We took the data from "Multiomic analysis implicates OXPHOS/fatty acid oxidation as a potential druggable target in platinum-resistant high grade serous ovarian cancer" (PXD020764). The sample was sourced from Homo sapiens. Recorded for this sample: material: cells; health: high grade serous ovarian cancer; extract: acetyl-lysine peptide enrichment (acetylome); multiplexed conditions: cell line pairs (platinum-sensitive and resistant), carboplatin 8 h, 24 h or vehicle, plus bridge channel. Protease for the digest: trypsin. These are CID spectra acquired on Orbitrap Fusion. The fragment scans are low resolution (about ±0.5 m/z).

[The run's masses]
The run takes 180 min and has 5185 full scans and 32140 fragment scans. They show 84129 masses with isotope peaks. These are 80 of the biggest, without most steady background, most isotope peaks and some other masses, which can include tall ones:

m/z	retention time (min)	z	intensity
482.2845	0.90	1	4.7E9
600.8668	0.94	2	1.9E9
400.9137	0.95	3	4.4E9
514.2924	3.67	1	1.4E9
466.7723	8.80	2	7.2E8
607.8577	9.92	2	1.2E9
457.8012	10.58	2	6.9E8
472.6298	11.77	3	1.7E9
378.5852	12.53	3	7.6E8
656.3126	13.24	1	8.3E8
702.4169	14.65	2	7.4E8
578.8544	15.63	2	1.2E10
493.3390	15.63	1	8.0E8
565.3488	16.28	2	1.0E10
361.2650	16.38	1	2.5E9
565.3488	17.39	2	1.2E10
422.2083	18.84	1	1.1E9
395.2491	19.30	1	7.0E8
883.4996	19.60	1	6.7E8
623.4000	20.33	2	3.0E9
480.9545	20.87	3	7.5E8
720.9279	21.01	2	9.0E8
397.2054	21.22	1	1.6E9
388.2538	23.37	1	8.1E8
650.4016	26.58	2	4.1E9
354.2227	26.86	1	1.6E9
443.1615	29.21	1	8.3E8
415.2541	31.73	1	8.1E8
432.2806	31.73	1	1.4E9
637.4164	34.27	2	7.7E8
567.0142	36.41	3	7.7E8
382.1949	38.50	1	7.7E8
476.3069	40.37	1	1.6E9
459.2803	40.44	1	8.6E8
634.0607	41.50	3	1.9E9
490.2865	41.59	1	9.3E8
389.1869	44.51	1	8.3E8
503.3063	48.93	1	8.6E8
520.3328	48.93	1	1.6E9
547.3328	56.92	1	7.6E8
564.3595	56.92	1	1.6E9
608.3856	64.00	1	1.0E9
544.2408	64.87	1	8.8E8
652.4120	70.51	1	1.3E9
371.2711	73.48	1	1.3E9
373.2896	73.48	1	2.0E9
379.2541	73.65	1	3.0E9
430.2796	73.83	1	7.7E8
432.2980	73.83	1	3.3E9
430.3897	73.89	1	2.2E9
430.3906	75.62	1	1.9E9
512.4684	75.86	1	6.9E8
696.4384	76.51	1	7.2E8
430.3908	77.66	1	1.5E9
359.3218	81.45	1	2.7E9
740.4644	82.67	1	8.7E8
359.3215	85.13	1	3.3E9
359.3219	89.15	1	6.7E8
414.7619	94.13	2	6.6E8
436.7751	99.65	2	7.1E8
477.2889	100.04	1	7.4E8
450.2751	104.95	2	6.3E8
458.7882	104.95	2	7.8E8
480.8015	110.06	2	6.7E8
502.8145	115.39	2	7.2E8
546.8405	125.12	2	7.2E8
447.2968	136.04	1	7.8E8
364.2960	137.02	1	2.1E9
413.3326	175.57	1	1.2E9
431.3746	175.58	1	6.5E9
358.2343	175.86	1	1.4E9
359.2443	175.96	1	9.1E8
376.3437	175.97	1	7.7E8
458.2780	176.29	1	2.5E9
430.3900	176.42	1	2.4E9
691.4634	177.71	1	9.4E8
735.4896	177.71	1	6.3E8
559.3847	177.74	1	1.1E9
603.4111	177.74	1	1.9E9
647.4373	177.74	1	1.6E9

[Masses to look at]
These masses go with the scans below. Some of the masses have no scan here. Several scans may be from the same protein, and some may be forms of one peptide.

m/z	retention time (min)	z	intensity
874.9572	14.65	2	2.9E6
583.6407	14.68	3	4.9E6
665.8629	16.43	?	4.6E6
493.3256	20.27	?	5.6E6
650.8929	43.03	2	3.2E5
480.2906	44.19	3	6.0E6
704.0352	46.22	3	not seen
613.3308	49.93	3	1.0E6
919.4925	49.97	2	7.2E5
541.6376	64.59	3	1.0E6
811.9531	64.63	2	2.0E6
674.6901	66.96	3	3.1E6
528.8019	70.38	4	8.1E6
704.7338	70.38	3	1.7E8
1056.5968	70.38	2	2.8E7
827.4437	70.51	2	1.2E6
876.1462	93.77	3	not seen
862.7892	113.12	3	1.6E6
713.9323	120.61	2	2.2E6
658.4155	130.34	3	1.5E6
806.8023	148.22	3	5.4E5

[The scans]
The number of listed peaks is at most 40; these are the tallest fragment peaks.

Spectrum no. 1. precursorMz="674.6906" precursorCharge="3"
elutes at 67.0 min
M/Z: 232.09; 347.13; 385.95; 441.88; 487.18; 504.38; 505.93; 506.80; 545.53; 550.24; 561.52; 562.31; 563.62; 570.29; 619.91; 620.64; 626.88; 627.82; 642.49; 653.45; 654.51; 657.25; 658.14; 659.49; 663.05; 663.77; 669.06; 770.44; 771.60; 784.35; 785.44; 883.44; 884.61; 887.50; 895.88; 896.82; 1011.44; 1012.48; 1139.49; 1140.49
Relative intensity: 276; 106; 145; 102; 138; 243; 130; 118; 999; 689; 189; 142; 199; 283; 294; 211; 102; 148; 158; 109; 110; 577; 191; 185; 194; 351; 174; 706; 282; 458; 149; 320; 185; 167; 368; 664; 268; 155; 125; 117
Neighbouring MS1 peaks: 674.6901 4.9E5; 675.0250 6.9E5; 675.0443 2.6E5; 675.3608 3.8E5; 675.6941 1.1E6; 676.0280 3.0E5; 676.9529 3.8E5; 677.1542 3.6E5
Plausible peptides: {"[TMT6plex]-AADK[Acetyl]LIQNLDANHDGR": 0.99}
From: Protein S100-A16 (S100A16, Q96FQ6)
Fragment matches: y2 (232.09) | y3 (347.13) | b5^2 (385.95) | b3 (487.18) | b8^2 (563.62) | y10^2 (570.29) | b9^2 (619.91) | y11^2 (626.88) | b4 (657.25) | b4 13C (658.14) | b5 (770.44) | b5 13C (771.60) | y7 (784.35) | y7 13C (785.44) | b6 (883.44) | b6 13C (884.61) | b14^2 (895.88) | y9 or b7 (1011.44) | y10 (1139.49)

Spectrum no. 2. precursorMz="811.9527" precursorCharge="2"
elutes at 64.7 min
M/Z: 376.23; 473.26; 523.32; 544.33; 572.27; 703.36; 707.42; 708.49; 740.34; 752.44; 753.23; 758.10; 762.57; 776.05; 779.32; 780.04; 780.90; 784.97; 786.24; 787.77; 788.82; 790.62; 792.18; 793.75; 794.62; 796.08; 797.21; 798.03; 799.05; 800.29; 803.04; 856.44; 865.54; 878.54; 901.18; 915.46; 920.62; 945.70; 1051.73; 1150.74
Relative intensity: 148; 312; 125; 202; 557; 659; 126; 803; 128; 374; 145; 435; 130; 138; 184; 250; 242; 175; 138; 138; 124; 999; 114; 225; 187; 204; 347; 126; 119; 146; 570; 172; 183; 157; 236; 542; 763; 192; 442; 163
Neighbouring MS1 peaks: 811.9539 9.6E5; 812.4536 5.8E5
Plausible peptides: {"[TMT6plex]-ATAVMPDGQFK[TMT6plex]": 0.99}
From: Peroxiredoxin-1 (PRDX1, Q06830)
Fragment matches: y1 (376.23) | b3 (473.26) | y2 (523.32) | a4 (544.33) | b4 (572.27) | b5 (703.36) | y4 (708.49) | b6 (800.29) | prec-H2O^2 (803.04) | b7 (915.46) | y6 (920.62) | y7 (1051.73) | y8 (1150.74)

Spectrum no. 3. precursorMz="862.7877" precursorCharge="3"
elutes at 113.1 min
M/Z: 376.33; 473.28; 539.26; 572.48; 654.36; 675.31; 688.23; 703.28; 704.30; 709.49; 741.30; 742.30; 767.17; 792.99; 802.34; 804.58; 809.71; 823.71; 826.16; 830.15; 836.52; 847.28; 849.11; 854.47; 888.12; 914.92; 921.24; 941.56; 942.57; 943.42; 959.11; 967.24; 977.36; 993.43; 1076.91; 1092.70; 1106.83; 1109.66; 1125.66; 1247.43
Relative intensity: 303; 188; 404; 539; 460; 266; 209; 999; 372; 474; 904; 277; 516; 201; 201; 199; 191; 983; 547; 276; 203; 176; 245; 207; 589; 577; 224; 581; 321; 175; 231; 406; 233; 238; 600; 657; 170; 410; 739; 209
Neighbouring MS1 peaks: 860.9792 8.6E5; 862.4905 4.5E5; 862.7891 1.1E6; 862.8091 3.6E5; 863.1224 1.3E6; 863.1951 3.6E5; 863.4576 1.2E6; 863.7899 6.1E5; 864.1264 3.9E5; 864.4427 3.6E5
Relative to scan 2, this peptide measures about 963.45 Da heavier. Shared peaks include scan 2's b3, b4, b5 and y1.
Plausible peptides: {"[TMT6plex]-ATAVMPDGQFK[Acetyl]DISLSDYK[TMT6plex]": 0.99}
From: Peroxiredoxin-1 (PRDX1, Q06830)
Fragment matches: y1 (376.33) | b3 (473.28) | y2 (539.26) | b4 (572.48) | y3 (654.36) | a5 (675.31) | b5 (703.28) | b5 13C (704.30) | b11^2 (709.49) | y4 (741.30) | y4 13C (742.30) | b12^2 (767.17) | b13^2 (823.71) | y12^2 or y5-H2O (836.52) | y5 (854.47) | y6 (941.56) | b16^2 (967.24) | b10 (1247.43)

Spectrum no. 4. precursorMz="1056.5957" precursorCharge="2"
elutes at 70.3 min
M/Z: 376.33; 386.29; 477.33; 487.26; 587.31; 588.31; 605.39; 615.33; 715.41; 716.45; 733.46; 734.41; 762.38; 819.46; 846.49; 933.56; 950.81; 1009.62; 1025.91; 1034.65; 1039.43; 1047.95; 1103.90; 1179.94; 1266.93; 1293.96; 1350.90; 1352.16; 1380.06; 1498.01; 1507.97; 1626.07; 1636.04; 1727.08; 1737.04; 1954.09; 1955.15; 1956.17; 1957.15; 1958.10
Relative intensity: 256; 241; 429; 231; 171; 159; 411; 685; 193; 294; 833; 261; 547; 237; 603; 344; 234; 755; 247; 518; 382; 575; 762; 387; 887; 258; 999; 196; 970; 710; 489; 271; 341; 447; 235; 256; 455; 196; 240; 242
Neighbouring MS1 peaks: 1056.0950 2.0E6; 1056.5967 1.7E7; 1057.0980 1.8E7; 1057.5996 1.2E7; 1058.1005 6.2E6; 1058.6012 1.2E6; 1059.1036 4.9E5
Plausible peptides: {"[TMT6plex]-GVTQFGNK[Acetyl]YIQQTK[TMT6plex]": 0.99}
From: Cleavage and polyadenylation specificity factor subunit 5 (NUDT21, O43809)
Fragment matches: y1 (376.33) | b2 (386.29) | y2 (477.33) | b3 (487.26) | a4 or y3-H2O (587.31) | y3 (605.39) | b4 (615.33) | y4-H2O (715.41) | y4-NH3 (716.45) | y4 (733.46) | y4 13C (734.41) | b5 (762.38) | b6 (819.46) | y5 (846.49) | b7 (933.56) | y6 (1009.62) | prec-H2O^2 (1047.95) | b8 (1103.90) | y7 (1179.94) | b9 (1266.93) | y8 (1293.96) | y9 (1350.90) | b10 (1380.06) | y10 (1498.01) | b11 (1507.97) | y11 (1626.07) | b12 (1636.04) | y12 (1727.08) | b13 (1737.04)

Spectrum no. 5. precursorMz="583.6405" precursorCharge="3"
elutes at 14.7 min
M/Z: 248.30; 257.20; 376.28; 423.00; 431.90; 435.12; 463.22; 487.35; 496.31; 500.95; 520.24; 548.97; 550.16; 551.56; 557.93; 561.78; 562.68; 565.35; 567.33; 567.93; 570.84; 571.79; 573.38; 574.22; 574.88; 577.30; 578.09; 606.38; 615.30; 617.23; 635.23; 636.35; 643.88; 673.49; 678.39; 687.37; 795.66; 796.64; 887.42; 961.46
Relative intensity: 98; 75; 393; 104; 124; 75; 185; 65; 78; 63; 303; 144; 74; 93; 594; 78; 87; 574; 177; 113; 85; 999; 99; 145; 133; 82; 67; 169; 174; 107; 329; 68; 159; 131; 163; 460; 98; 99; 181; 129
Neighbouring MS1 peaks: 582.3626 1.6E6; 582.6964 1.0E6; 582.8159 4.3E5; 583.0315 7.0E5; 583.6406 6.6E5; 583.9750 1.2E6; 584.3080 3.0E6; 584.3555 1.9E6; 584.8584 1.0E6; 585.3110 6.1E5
Plausible peptides: {"[TMT6plex]-SPENTEGK[Acetyl]DGSK[TMT6plex]": 0.99}
From: High mobility group nucleosome-binding domain-containing protein 3 (HMGN3, Q15651)
Fragment matches: y1 (376.28) | y6^2 (431.90) | b6-H2O^2 (435.12) | y2 (463.22) | y7-H2O^2 (487.35) | y7^2 (496.31) | y3 (520.24) | b8-H2O^2 (548.97) | b8^2 (557.93) | b9-H2O^2 (606.38) | b9^2 (615.30) | y4-H2O (617.23) | y4 (635.23) | y4 13C (636.35) | b10^2 (643.88) | b11-H2O^2 (678.39) | b11^2 (687.37) | b6 (887.42)

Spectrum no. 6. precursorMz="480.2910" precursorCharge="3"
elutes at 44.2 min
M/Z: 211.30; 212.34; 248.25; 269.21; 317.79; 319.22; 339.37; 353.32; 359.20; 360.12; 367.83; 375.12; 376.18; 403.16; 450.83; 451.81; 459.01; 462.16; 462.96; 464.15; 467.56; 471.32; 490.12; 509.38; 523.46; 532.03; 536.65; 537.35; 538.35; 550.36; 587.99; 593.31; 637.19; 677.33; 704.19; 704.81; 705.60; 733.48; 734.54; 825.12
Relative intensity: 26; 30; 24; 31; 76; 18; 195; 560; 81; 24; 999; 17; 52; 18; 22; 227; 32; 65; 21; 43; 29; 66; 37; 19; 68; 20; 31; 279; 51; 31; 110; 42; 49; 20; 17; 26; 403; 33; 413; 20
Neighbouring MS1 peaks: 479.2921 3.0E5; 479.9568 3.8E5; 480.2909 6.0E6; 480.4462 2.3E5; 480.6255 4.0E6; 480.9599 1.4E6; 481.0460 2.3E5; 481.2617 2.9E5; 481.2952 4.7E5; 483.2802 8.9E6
Plausible peptides: {"[TMT6plex]-IGHPAPNFK[TMT6plex]": 0.99}
From: Peroxiredoxin-1 (PRDX1, Q06830)
Fragment matches: b3^2 (269.21) | b4^2 (317.79) | b5^2 (353.32) | y1-NH3 or y4-NH3^2 (359.20) | y4^2 (367.83) | y1 (376.18) | y6^2 (451.81) | b7^2 (459.01) | b3 (537.35) | b3 13C (538.35) | b5 (705.60) | y4 (734.54)

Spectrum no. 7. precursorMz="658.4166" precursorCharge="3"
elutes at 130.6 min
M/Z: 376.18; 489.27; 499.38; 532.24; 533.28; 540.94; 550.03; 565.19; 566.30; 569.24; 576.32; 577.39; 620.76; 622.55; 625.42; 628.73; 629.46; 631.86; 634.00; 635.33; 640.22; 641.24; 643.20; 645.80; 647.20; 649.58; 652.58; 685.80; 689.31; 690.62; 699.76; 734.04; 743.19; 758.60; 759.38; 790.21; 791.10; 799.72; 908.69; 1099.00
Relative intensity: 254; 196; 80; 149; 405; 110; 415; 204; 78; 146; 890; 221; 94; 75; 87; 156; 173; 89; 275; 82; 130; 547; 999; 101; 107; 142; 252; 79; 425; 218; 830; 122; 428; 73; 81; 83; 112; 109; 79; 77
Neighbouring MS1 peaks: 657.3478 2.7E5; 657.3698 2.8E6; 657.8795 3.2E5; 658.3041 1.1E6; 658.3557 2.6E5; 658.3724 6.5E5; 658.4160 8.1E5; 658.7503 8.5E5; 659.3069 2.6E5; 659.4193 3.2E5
Plausible peptides: {"[TMT6plex]-LRASILNTWISLK[TMT6plex]": 0.98}
From: Bifunctional phosphoribosylaminoimidazole carboxylase/phosphoribosylaminoimidazole succinocarboxamide synthetase (PAICS, P22234)
Fragment matches: y1 (376.18) | y2 (489.27) | b2 or b7^2 (499.38) | b8-H2O^2 (540.94) | b8^2 (550.03) | y3 (576.32) | y3 13C (577.39) | b9-H2O^2 (634.00) | b9^2 (643.20) | prec-H2O^3 (652.58) | y4 (689.31) | b10-H2O^2 (690.62) | b10^2 (699.76) | b11-H2O^2 (734.04) | b11^2 (743.19) | b12^2 (799.72)

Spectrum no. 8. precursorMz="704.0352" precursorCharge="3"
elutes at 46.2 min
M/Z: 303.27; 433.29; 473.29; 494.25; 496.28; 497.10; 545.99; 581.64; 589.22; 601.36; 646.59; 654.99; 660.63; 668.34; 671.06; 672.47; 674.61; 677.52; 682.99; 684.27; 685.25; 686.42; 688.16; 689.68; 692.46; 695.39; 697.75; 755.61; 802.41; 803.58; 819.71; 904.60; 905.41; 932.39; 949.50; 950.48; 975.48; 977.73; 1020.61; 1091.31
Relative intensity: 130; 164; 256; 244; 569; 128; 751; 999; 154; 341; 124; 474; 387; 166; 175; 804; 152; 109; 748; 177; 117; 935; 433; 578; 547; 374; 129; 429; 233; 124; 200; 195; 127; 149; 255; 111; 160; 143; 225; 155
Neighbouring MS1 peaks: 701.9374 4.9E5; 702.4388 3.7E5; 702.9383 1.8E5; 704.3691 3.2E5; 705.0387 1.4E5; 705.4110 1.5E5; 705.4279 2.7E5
Plausible peptides: {"[TMT6plex]-YTPSQQGVAFNSGAK[Acetyl]QR": 0.99}
From: SNW domain-containing protein 1 (SNW1, Q13573)
Fragment matches: y2 (303.27) | y3 (473.29) | b2 (494.25) | b7^2 (496.28) | b8^2 (545.99) | b9^2 (581.64) | y11^2 (589.22) | y5 (601.36) | b10^2 (654.99) | b12^2 (755.61) | y7 (802.41) | y7 13C (803.58) | b14^2 (819.71) | b15^2 (904.60) | y8 (949.50) | y8 13C (950.48) | y9 (1020.61)

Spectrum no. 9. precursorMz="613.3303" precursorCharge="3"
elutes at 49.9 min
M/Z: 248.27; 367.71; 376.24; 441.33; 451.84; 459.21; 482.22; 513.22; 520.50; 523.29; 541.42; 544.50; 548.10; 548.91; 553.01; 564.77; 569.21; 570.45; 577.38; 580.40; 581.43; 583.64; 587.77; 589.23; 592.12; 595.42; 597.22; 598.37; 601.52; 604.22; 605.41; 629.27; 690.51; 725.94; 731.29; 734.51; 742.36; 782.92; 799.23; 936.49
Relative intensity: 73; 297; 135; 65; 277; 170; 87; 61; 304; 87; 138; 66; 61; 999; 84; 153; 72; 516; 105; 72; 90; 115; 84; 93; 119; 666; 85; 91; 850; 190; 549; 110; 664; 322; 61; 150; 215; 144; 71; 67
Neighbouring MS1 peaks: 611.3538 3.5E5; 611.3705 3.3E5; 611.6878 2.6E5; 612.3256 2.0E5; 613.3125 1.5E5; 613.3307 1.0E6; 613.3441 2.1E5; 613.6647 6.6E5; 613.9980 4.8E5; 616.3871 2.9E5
Relative to scan 6, the neutral mass is about 399.12 Da heavier. Shared peaks include scan 6's y1, y4, y4^2 and y6^2. Shifted by that mass, divided by the ion's charge: scan 6's b3 to 936.49 (b9 here), b5^2 to 553.01 (b11^2 here).
Plausible peptides: {"[Acetyl]-SSGNAK[Acetyl]IGHPAPNFK[TMT6plex]": 0.99}
From: Peroxiredoxin-1 (PRDX1, Q06830)
Fragment matches: y4^2 (367.71) | y1 (376.24) | y6^2 (451.84) | b5 (459.21) | y7^2 (520.50) | y2 (523.29) | y13^3 (541.42) | y8^2 (548.91) | b11^2 (553.01) | y14^3 (570.45) | b12^2 (601.52) | y9^2 (605.41) | b6 (629.27) | y10^2 (690.51) | y11^2 (725.94) | y4 (734.51) | b7 (742.36) | y12^2 (782.92) | b9 (936.49)

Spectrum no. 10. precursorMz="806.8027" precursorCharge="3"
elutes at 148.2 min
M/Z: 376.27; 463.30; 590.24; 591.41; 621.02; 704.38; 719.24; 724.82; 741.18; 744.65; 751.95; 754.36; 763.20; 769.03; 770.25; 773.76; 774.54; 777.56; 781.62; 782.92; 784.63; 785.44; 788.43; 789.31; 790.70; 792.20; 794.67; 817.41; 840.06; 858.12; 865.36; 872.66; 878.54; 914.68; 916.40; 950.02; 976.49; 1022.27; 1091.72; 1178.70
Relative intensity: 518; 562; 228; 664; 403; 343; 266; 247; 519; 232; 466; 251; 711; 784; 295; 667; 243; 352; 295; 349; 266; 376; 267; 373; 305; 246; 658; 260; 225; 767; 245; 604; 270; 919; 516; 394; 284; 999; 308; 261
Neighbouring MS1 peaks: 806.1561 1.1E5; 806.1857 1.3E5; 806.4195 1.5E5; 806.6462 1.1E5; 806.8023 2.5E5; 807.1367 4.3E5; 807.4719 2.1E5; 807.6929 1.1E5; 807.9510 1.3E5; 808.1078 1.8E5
Plausible peptides: {"[TMT6plex]-EVYELLDSPGK[Acetyl]VLLQSK[TMT6plex]": 0.99}
From: Bifunctional phosphoribosylaminoimidazole carboxylase/phosphoribosylaminoimidazole succinocarboxamide synthetase (PAICS, P22234)
Fragment matches: y1 (376.27) | y2 (463.30) | b8^2 (590.24) | y3 (591.41) | y9^2 (621.02) | y4 (704.38) | b11^2 (751.95) | y5 (817.41) | b13^2 (858.12) | b14^2 (914.68) | y6 (916.40) | b6 (976.49) | b16^2 (1022.27) | b7 (1091.72) | b8 (1178.70)

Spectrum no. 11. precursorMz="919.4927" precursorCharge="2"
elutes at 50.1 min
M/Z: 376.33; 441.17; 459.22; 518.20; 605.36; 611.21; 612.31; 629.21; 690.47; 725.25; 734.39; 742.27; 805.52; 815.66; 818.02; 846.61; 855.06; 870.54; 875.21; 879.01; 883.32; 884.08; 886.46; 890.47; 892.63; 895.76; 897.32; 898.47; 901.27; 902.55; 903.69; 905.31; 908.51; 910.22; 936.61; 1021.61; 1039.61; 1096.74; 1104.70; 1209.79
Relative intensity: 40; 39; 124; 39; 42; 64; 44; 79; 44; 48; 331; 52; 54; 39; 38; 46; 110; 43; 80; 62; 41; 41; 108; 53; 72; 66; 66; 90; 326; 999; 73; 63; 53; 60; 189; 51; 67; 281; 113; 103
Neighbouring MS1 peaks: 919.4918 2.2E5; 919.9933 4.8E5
The same neutral mass as scan 9, in a different charge state and at about the same time. The peaks in common include that scan's b5, b6, b7, b9, y1, y4, y9^2 and y10^2.
Plausible peptides: {"[Acetyl]-SSGNAK[Acetyl]IGHPAPNFK[TMT6plex]": 0.99}
From: Peroxiredoxin-1 (PRDX1, Q06830)
Fragment matches: y1 (376.33) | b5-H2O (441.17) | b5 (459.22) | y9^2 (605.36) | b6-H2O (611.21) | b6 (629.21) | y10^2 (690.47) | b7-NH3 (725.25) | y4 (734.39) | b7 (742.27) | y5 (805.52) | y14^2 (855.06) | y6 (902.55) | y6 13C (903.69) | a9 (908.51) | b9 (936.61) | y7-H2O (1021.61) | y7 (1039.61) | y8 (1096.74) | b11 (1104.70) | y9 (1209.79)

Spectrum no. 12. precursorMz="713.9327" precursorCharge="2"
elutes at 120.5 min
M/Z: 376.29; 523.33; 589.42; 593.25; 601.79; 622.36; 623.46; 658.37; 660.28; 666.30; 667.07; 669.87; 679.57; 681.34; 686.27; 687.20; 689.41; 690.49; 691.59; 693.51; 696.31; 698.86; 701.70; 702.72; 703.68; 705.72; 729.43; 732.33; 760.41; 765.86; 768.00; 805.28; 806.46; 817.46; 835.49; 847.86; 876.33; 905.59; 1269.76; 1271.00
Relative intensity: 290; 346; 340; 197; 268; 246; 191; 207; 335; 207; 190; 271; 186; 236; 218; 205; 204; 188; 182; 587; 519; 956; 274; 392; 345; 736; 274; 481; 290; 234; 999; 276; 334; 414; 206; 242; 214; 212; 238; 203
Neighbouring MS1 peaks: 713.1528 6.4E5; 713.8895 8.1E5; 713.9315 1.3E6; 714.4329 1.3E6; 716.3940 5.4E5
Plausible peptides: {"[TMT6plex]-TMMLVVFK[TMT6plex]": 0.90}
From: Striatin-interacting protein 1 (STRIP1, Q5VSL9) (or a close relative)
Fragment matches: y1 (376.29) | y2 (523.33) | b3 (593.25) | y3 (622.36) | prec-NH3^2 (705.72) | b5 (805.28)

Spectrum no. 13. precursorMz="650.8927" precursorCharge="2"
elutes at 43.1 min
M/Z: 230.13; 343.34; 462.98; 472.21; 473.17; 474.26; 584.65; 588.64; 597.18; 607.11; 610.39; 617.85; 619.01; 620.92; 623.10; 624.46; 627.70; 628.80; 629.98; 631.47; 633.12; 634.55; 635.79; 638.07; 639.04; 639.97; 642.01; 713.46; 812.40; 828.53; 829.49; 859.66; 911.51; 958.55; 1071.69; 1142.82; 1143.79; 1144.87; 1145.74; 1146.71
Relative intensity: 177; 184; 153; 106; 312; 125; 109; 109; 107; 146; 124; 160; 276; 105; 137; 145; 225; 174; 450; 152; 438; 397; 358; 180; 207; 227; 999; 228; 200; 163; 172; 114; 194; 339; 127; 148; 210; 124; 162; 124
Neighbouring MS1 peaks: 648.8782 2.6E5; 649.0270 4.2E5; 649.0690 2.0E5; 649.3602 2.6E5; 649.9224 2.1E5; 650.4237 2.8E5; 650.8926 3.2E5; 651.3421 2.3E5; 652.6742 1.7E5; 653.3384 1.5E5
Plausible peptides: {"[TMT6plex]-IEK[Acetyl]AVVSQR": 0.99}
From: Endoplasmin (HSP90B1, P14625)
Fragment matches: b1 (343.34) | b2 (472.21) | b3-H2O (624.46) | prec-H2O^2 (642.01) | b4 (713.46) | b5 or y7-NH3 (812.40) | y7 (829.49) | b6 (911.51) | y8 (958.55)

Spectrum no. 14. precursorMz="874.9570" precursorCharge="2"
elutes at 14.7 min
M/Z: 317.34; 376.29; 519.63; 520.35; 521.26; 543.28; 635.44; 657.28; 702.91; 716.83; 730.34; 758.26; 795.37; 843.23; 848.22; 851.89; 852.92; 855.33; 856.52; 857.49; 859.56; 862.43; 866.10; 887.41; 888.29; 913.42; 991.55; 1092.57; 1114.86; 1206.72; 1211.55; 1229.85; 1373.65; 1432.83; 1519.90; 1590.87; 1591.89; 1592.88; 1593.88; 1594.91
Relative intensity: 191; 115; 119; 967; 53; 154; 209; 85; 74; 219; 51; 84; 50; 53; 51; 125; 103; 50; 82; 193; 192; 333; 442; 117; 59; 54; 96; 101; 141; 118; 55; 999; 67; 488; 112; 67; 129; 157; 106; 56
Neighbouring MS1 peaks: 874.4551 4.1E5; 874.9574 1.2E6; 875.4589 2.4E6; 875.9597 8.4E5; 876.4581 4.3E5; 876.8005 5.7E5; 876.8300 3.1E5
The same neutral mass as scan 5, at another charge and at about the same time. Shared peaks include scan 5's b6, y1, y3 and y4.
Plausible peptides: {"[TMT6plex]-SPENTEGK[Acetyl]DGSK[TMT6plex]": 0.99}
From: High mobility group nucleosome-binding domain-containing protein 3 (HMGN3, Q15651)
Fragment matches: b1 (317.34) | y1 (376.29) | y3 (520.35) | y3 13C (521.26) | b3 (543.28) | y4 (635.44) | b4 (657.28) | y11^2 (716.83) | a5 (730.34) | b5 (758.26) | y6 (862.43) | prec-H2O^2 (866.10) | b6 (887.41) | b6 13C (888.29) | y7 (991.55) | y8 (1092.57) | y9 (1206.72) | b9-H2O (1211.55) | b9 (1229.85) | b11 (1373.65) | y11 (1432.83)

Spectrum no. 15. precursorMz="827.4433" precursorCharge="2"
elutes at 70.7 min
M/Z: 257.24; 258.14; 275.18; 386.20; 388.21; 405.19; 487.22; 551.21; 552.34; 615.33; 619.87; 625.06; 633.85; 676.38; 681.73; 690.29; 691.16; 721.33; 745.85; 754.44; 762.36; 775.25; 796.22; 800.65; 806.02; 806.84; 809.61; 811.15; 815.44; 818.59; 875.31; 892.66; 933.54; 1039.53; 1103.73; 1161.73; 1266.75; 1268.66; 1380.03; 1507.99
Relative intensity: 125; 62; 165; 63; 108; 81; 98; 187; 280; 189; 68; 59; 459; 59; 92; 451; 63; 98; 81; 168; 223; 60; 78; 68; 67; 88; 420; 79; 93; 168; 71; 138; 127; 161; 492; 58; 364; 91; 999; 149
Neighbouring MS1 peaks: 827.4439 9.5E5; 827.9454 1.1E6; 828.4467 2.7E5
Against scan 4, this peptide measures about 458.30 Da lighter. Shared peaks include that scan's b3, b4, b5, b7, b8, b9, b10 and b11. Moved by the same mass: scan 4's y4 to 275.18 (y2 here), y5 to 388.21 (y3 here), y6 to 551.21 (y4 here), y7 to 721.33 (y5 here), y9 to 892.66 (y7 here).
Plausible peptides: {"[TMT6plex]-GVTQFGNK[Acetyl]YIQQ": 0.99}
From: Cleavage and polyadenylation specificity factor subunit 5 (NUDT21, O43809)
Fragment matches: y2-H2O (257.24) | y2 (275.18) | b2 (386.20) | y3 (388.21) | b3 (487.22) | y4 (551.21) | b8^2 (552.34) | b4 (615.33) | b9^2 (633.85) | b10^2 (690.29) | y5 (721.33) | b11^2 (754.44) | b5 (762.36) | prec-H2O^2 (818.59) | y7-NH3 (875.31) | y7 (892.66) | b7 (933.54) | y8 (1039.53) | b8 (1103.73) | b9 (1266.75) | y10 (1268.66) | b10 (1380.03) | b11 (1507.99)

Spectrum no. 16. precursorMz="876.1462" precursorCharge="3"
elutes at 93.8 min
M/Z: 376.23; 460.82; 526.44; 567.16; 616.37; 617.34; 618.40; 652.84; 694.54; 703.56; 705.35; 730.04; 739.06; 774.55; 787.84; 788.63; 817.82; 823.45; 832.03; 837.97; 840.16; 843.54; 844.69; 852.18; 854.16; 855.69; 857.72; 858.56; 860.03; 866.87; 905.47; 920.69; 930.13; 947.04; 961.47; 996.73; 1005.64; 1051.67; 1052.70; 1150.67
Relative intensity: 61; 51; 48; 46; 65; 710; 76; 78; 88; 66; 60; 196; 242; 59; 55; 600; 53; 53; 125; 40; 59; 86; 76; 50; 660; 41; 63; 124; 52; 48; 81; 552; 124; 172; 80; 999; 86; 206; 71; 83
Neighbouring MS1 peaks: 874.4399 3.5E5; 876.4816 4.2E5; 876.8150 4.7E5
Compared with scan 2, the neutral mass is about 1003.53 Da heavier. The peaks in common include scan 2's y1, y6, y7 and y8.
Plausible peptides: {"[TMT6plex]-IGHPAPNFK[Acetyl]ATAVMPDGQFK[TMT6plex]": 0.99}
From: Peroxiredoxin-1 (PRDX1, Q06830)
Fragment matches: y1 (376.23) | y6^2 (460.82) | b4-H2O (616.37) | b9^2 (617.34) | b11-H2O^2 (694.54) | b11^2 (703.56) | b5 (705.35) | b12-H2O^2 (730.04) | b12^2 (739.06) | b13^2 (788.63) | y5 (823.45) | b14^2 (854.16) | y6 (920.69) | y15^2 (961.47) | y16^2 (996.73) | y7 (1051.67) | y8 (1150.67)

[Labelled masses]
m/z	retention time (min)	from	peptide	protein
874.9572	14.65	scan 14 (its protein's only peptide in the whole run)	[TMT6plex]-SPENTEGK[Acetyl]DGSK[TMT6plex]	HMGN3 (rests on one peptide)
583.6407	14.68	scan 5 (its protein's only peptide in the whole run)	[TMT6plex]-SPENTEGK[Acetyl]DGSK[TMT6plex]	HMGN3 (rests on one peptide)
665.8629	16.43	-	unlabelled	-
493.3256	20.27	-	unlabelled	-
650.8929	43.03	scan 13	[TMT6plex]-IEK[Acetyl]AVVSQR	HSP90B1
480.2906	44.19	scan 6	[TMT6plex]-IGHPAPNFK[TMT6plex]	PRDX1
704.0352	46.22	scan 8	[TMT6plex]-YTPSQQGVAFNSGAK[Acetyl]QR	SNW1
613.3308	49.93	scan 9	[Acetyl]-SSGNAK[Acetyl]IGHPAPNFK[TMT6plex]	PRDX1
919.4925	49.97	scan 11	[Acetyl]-SSGNAK[Acetyl]IGHPAPNFK[TMT6plex]	PRDX1
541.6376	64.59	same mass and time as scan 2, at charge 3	[TMT6plex]-ATAVMPDGQFK[TMT6plex]	PRDX1
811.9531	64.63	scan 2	[TMT6plex]-ATAVMPDGQFK[TMT6plex]	PRDX1
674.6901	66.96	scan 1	[TMT6plex]-AADK[Acetyl]LIQNLDANHDGR	S100A16
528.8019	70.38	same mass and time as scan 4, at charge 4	[TMT6plex]-GVTQFGNK[Acetyl]YIQQTK[TMT6plex]	NUDT21
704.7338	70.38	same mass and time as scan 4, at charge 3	[TMT6plex]-GVTQFGNK[Acetyl]YIQQTK[TMT6plex]	NUDT21
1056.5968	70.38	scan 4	[TMT6plex]-GVTQFGNK[Acetyl]YIQQTK[TMT6plex]	NUDT21
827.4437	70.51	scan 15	[TMT6plex]-GVTQFGNK[Acetyl]YIQQ	NUDT21
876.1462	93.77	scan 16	[TMT6plex]-IGHPAPNFK[Acetyl]ATAVMPDGQFK[TMT6plex]	PRDX1
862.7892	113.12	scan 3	[TMT6plex]-ATAVMPDGQFK[Acetyl]DISLSDYK[TMT6plex]	PRDX1
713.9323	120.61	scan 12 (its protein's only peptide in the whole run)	[TMT6plex]-TMMLVVFK[TMT6plex]	STRIP1 (or a close relative) (rests on one peptide)
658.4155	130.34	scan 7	[TMT6plex]-LRASILNTWISLK[TMT6plex]	PAICS
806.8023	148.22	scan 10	[TMT6plex]-EVYELLDSPGK[Acetyl]VLLQSK[TMT6plex]	PAICS

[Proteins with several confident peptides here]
- Scans 2, 3, 6, 9, 11 and 16: 5 peptides of Peroxiredoxin-1 (PRDX1, Q06830). These scans cover residues 2-35 of its 199 residues.
- Scans 4 and 15: 2 peptides of Cleavage and polyadenylation specificity factor subunit 5 (NUDT21, O43809). These scans cover residues 16-29 of its 227 residues.
- Scans 7 and 10: 2 peptides of Bifunctional phosphoribosylaminoimidazole carboxylase/phosphoribosylaminoimidazole succinocarboxamide synthetase (PAICS, P22234). These scans cover residues 20-36 and 402-414 of its 425 residues.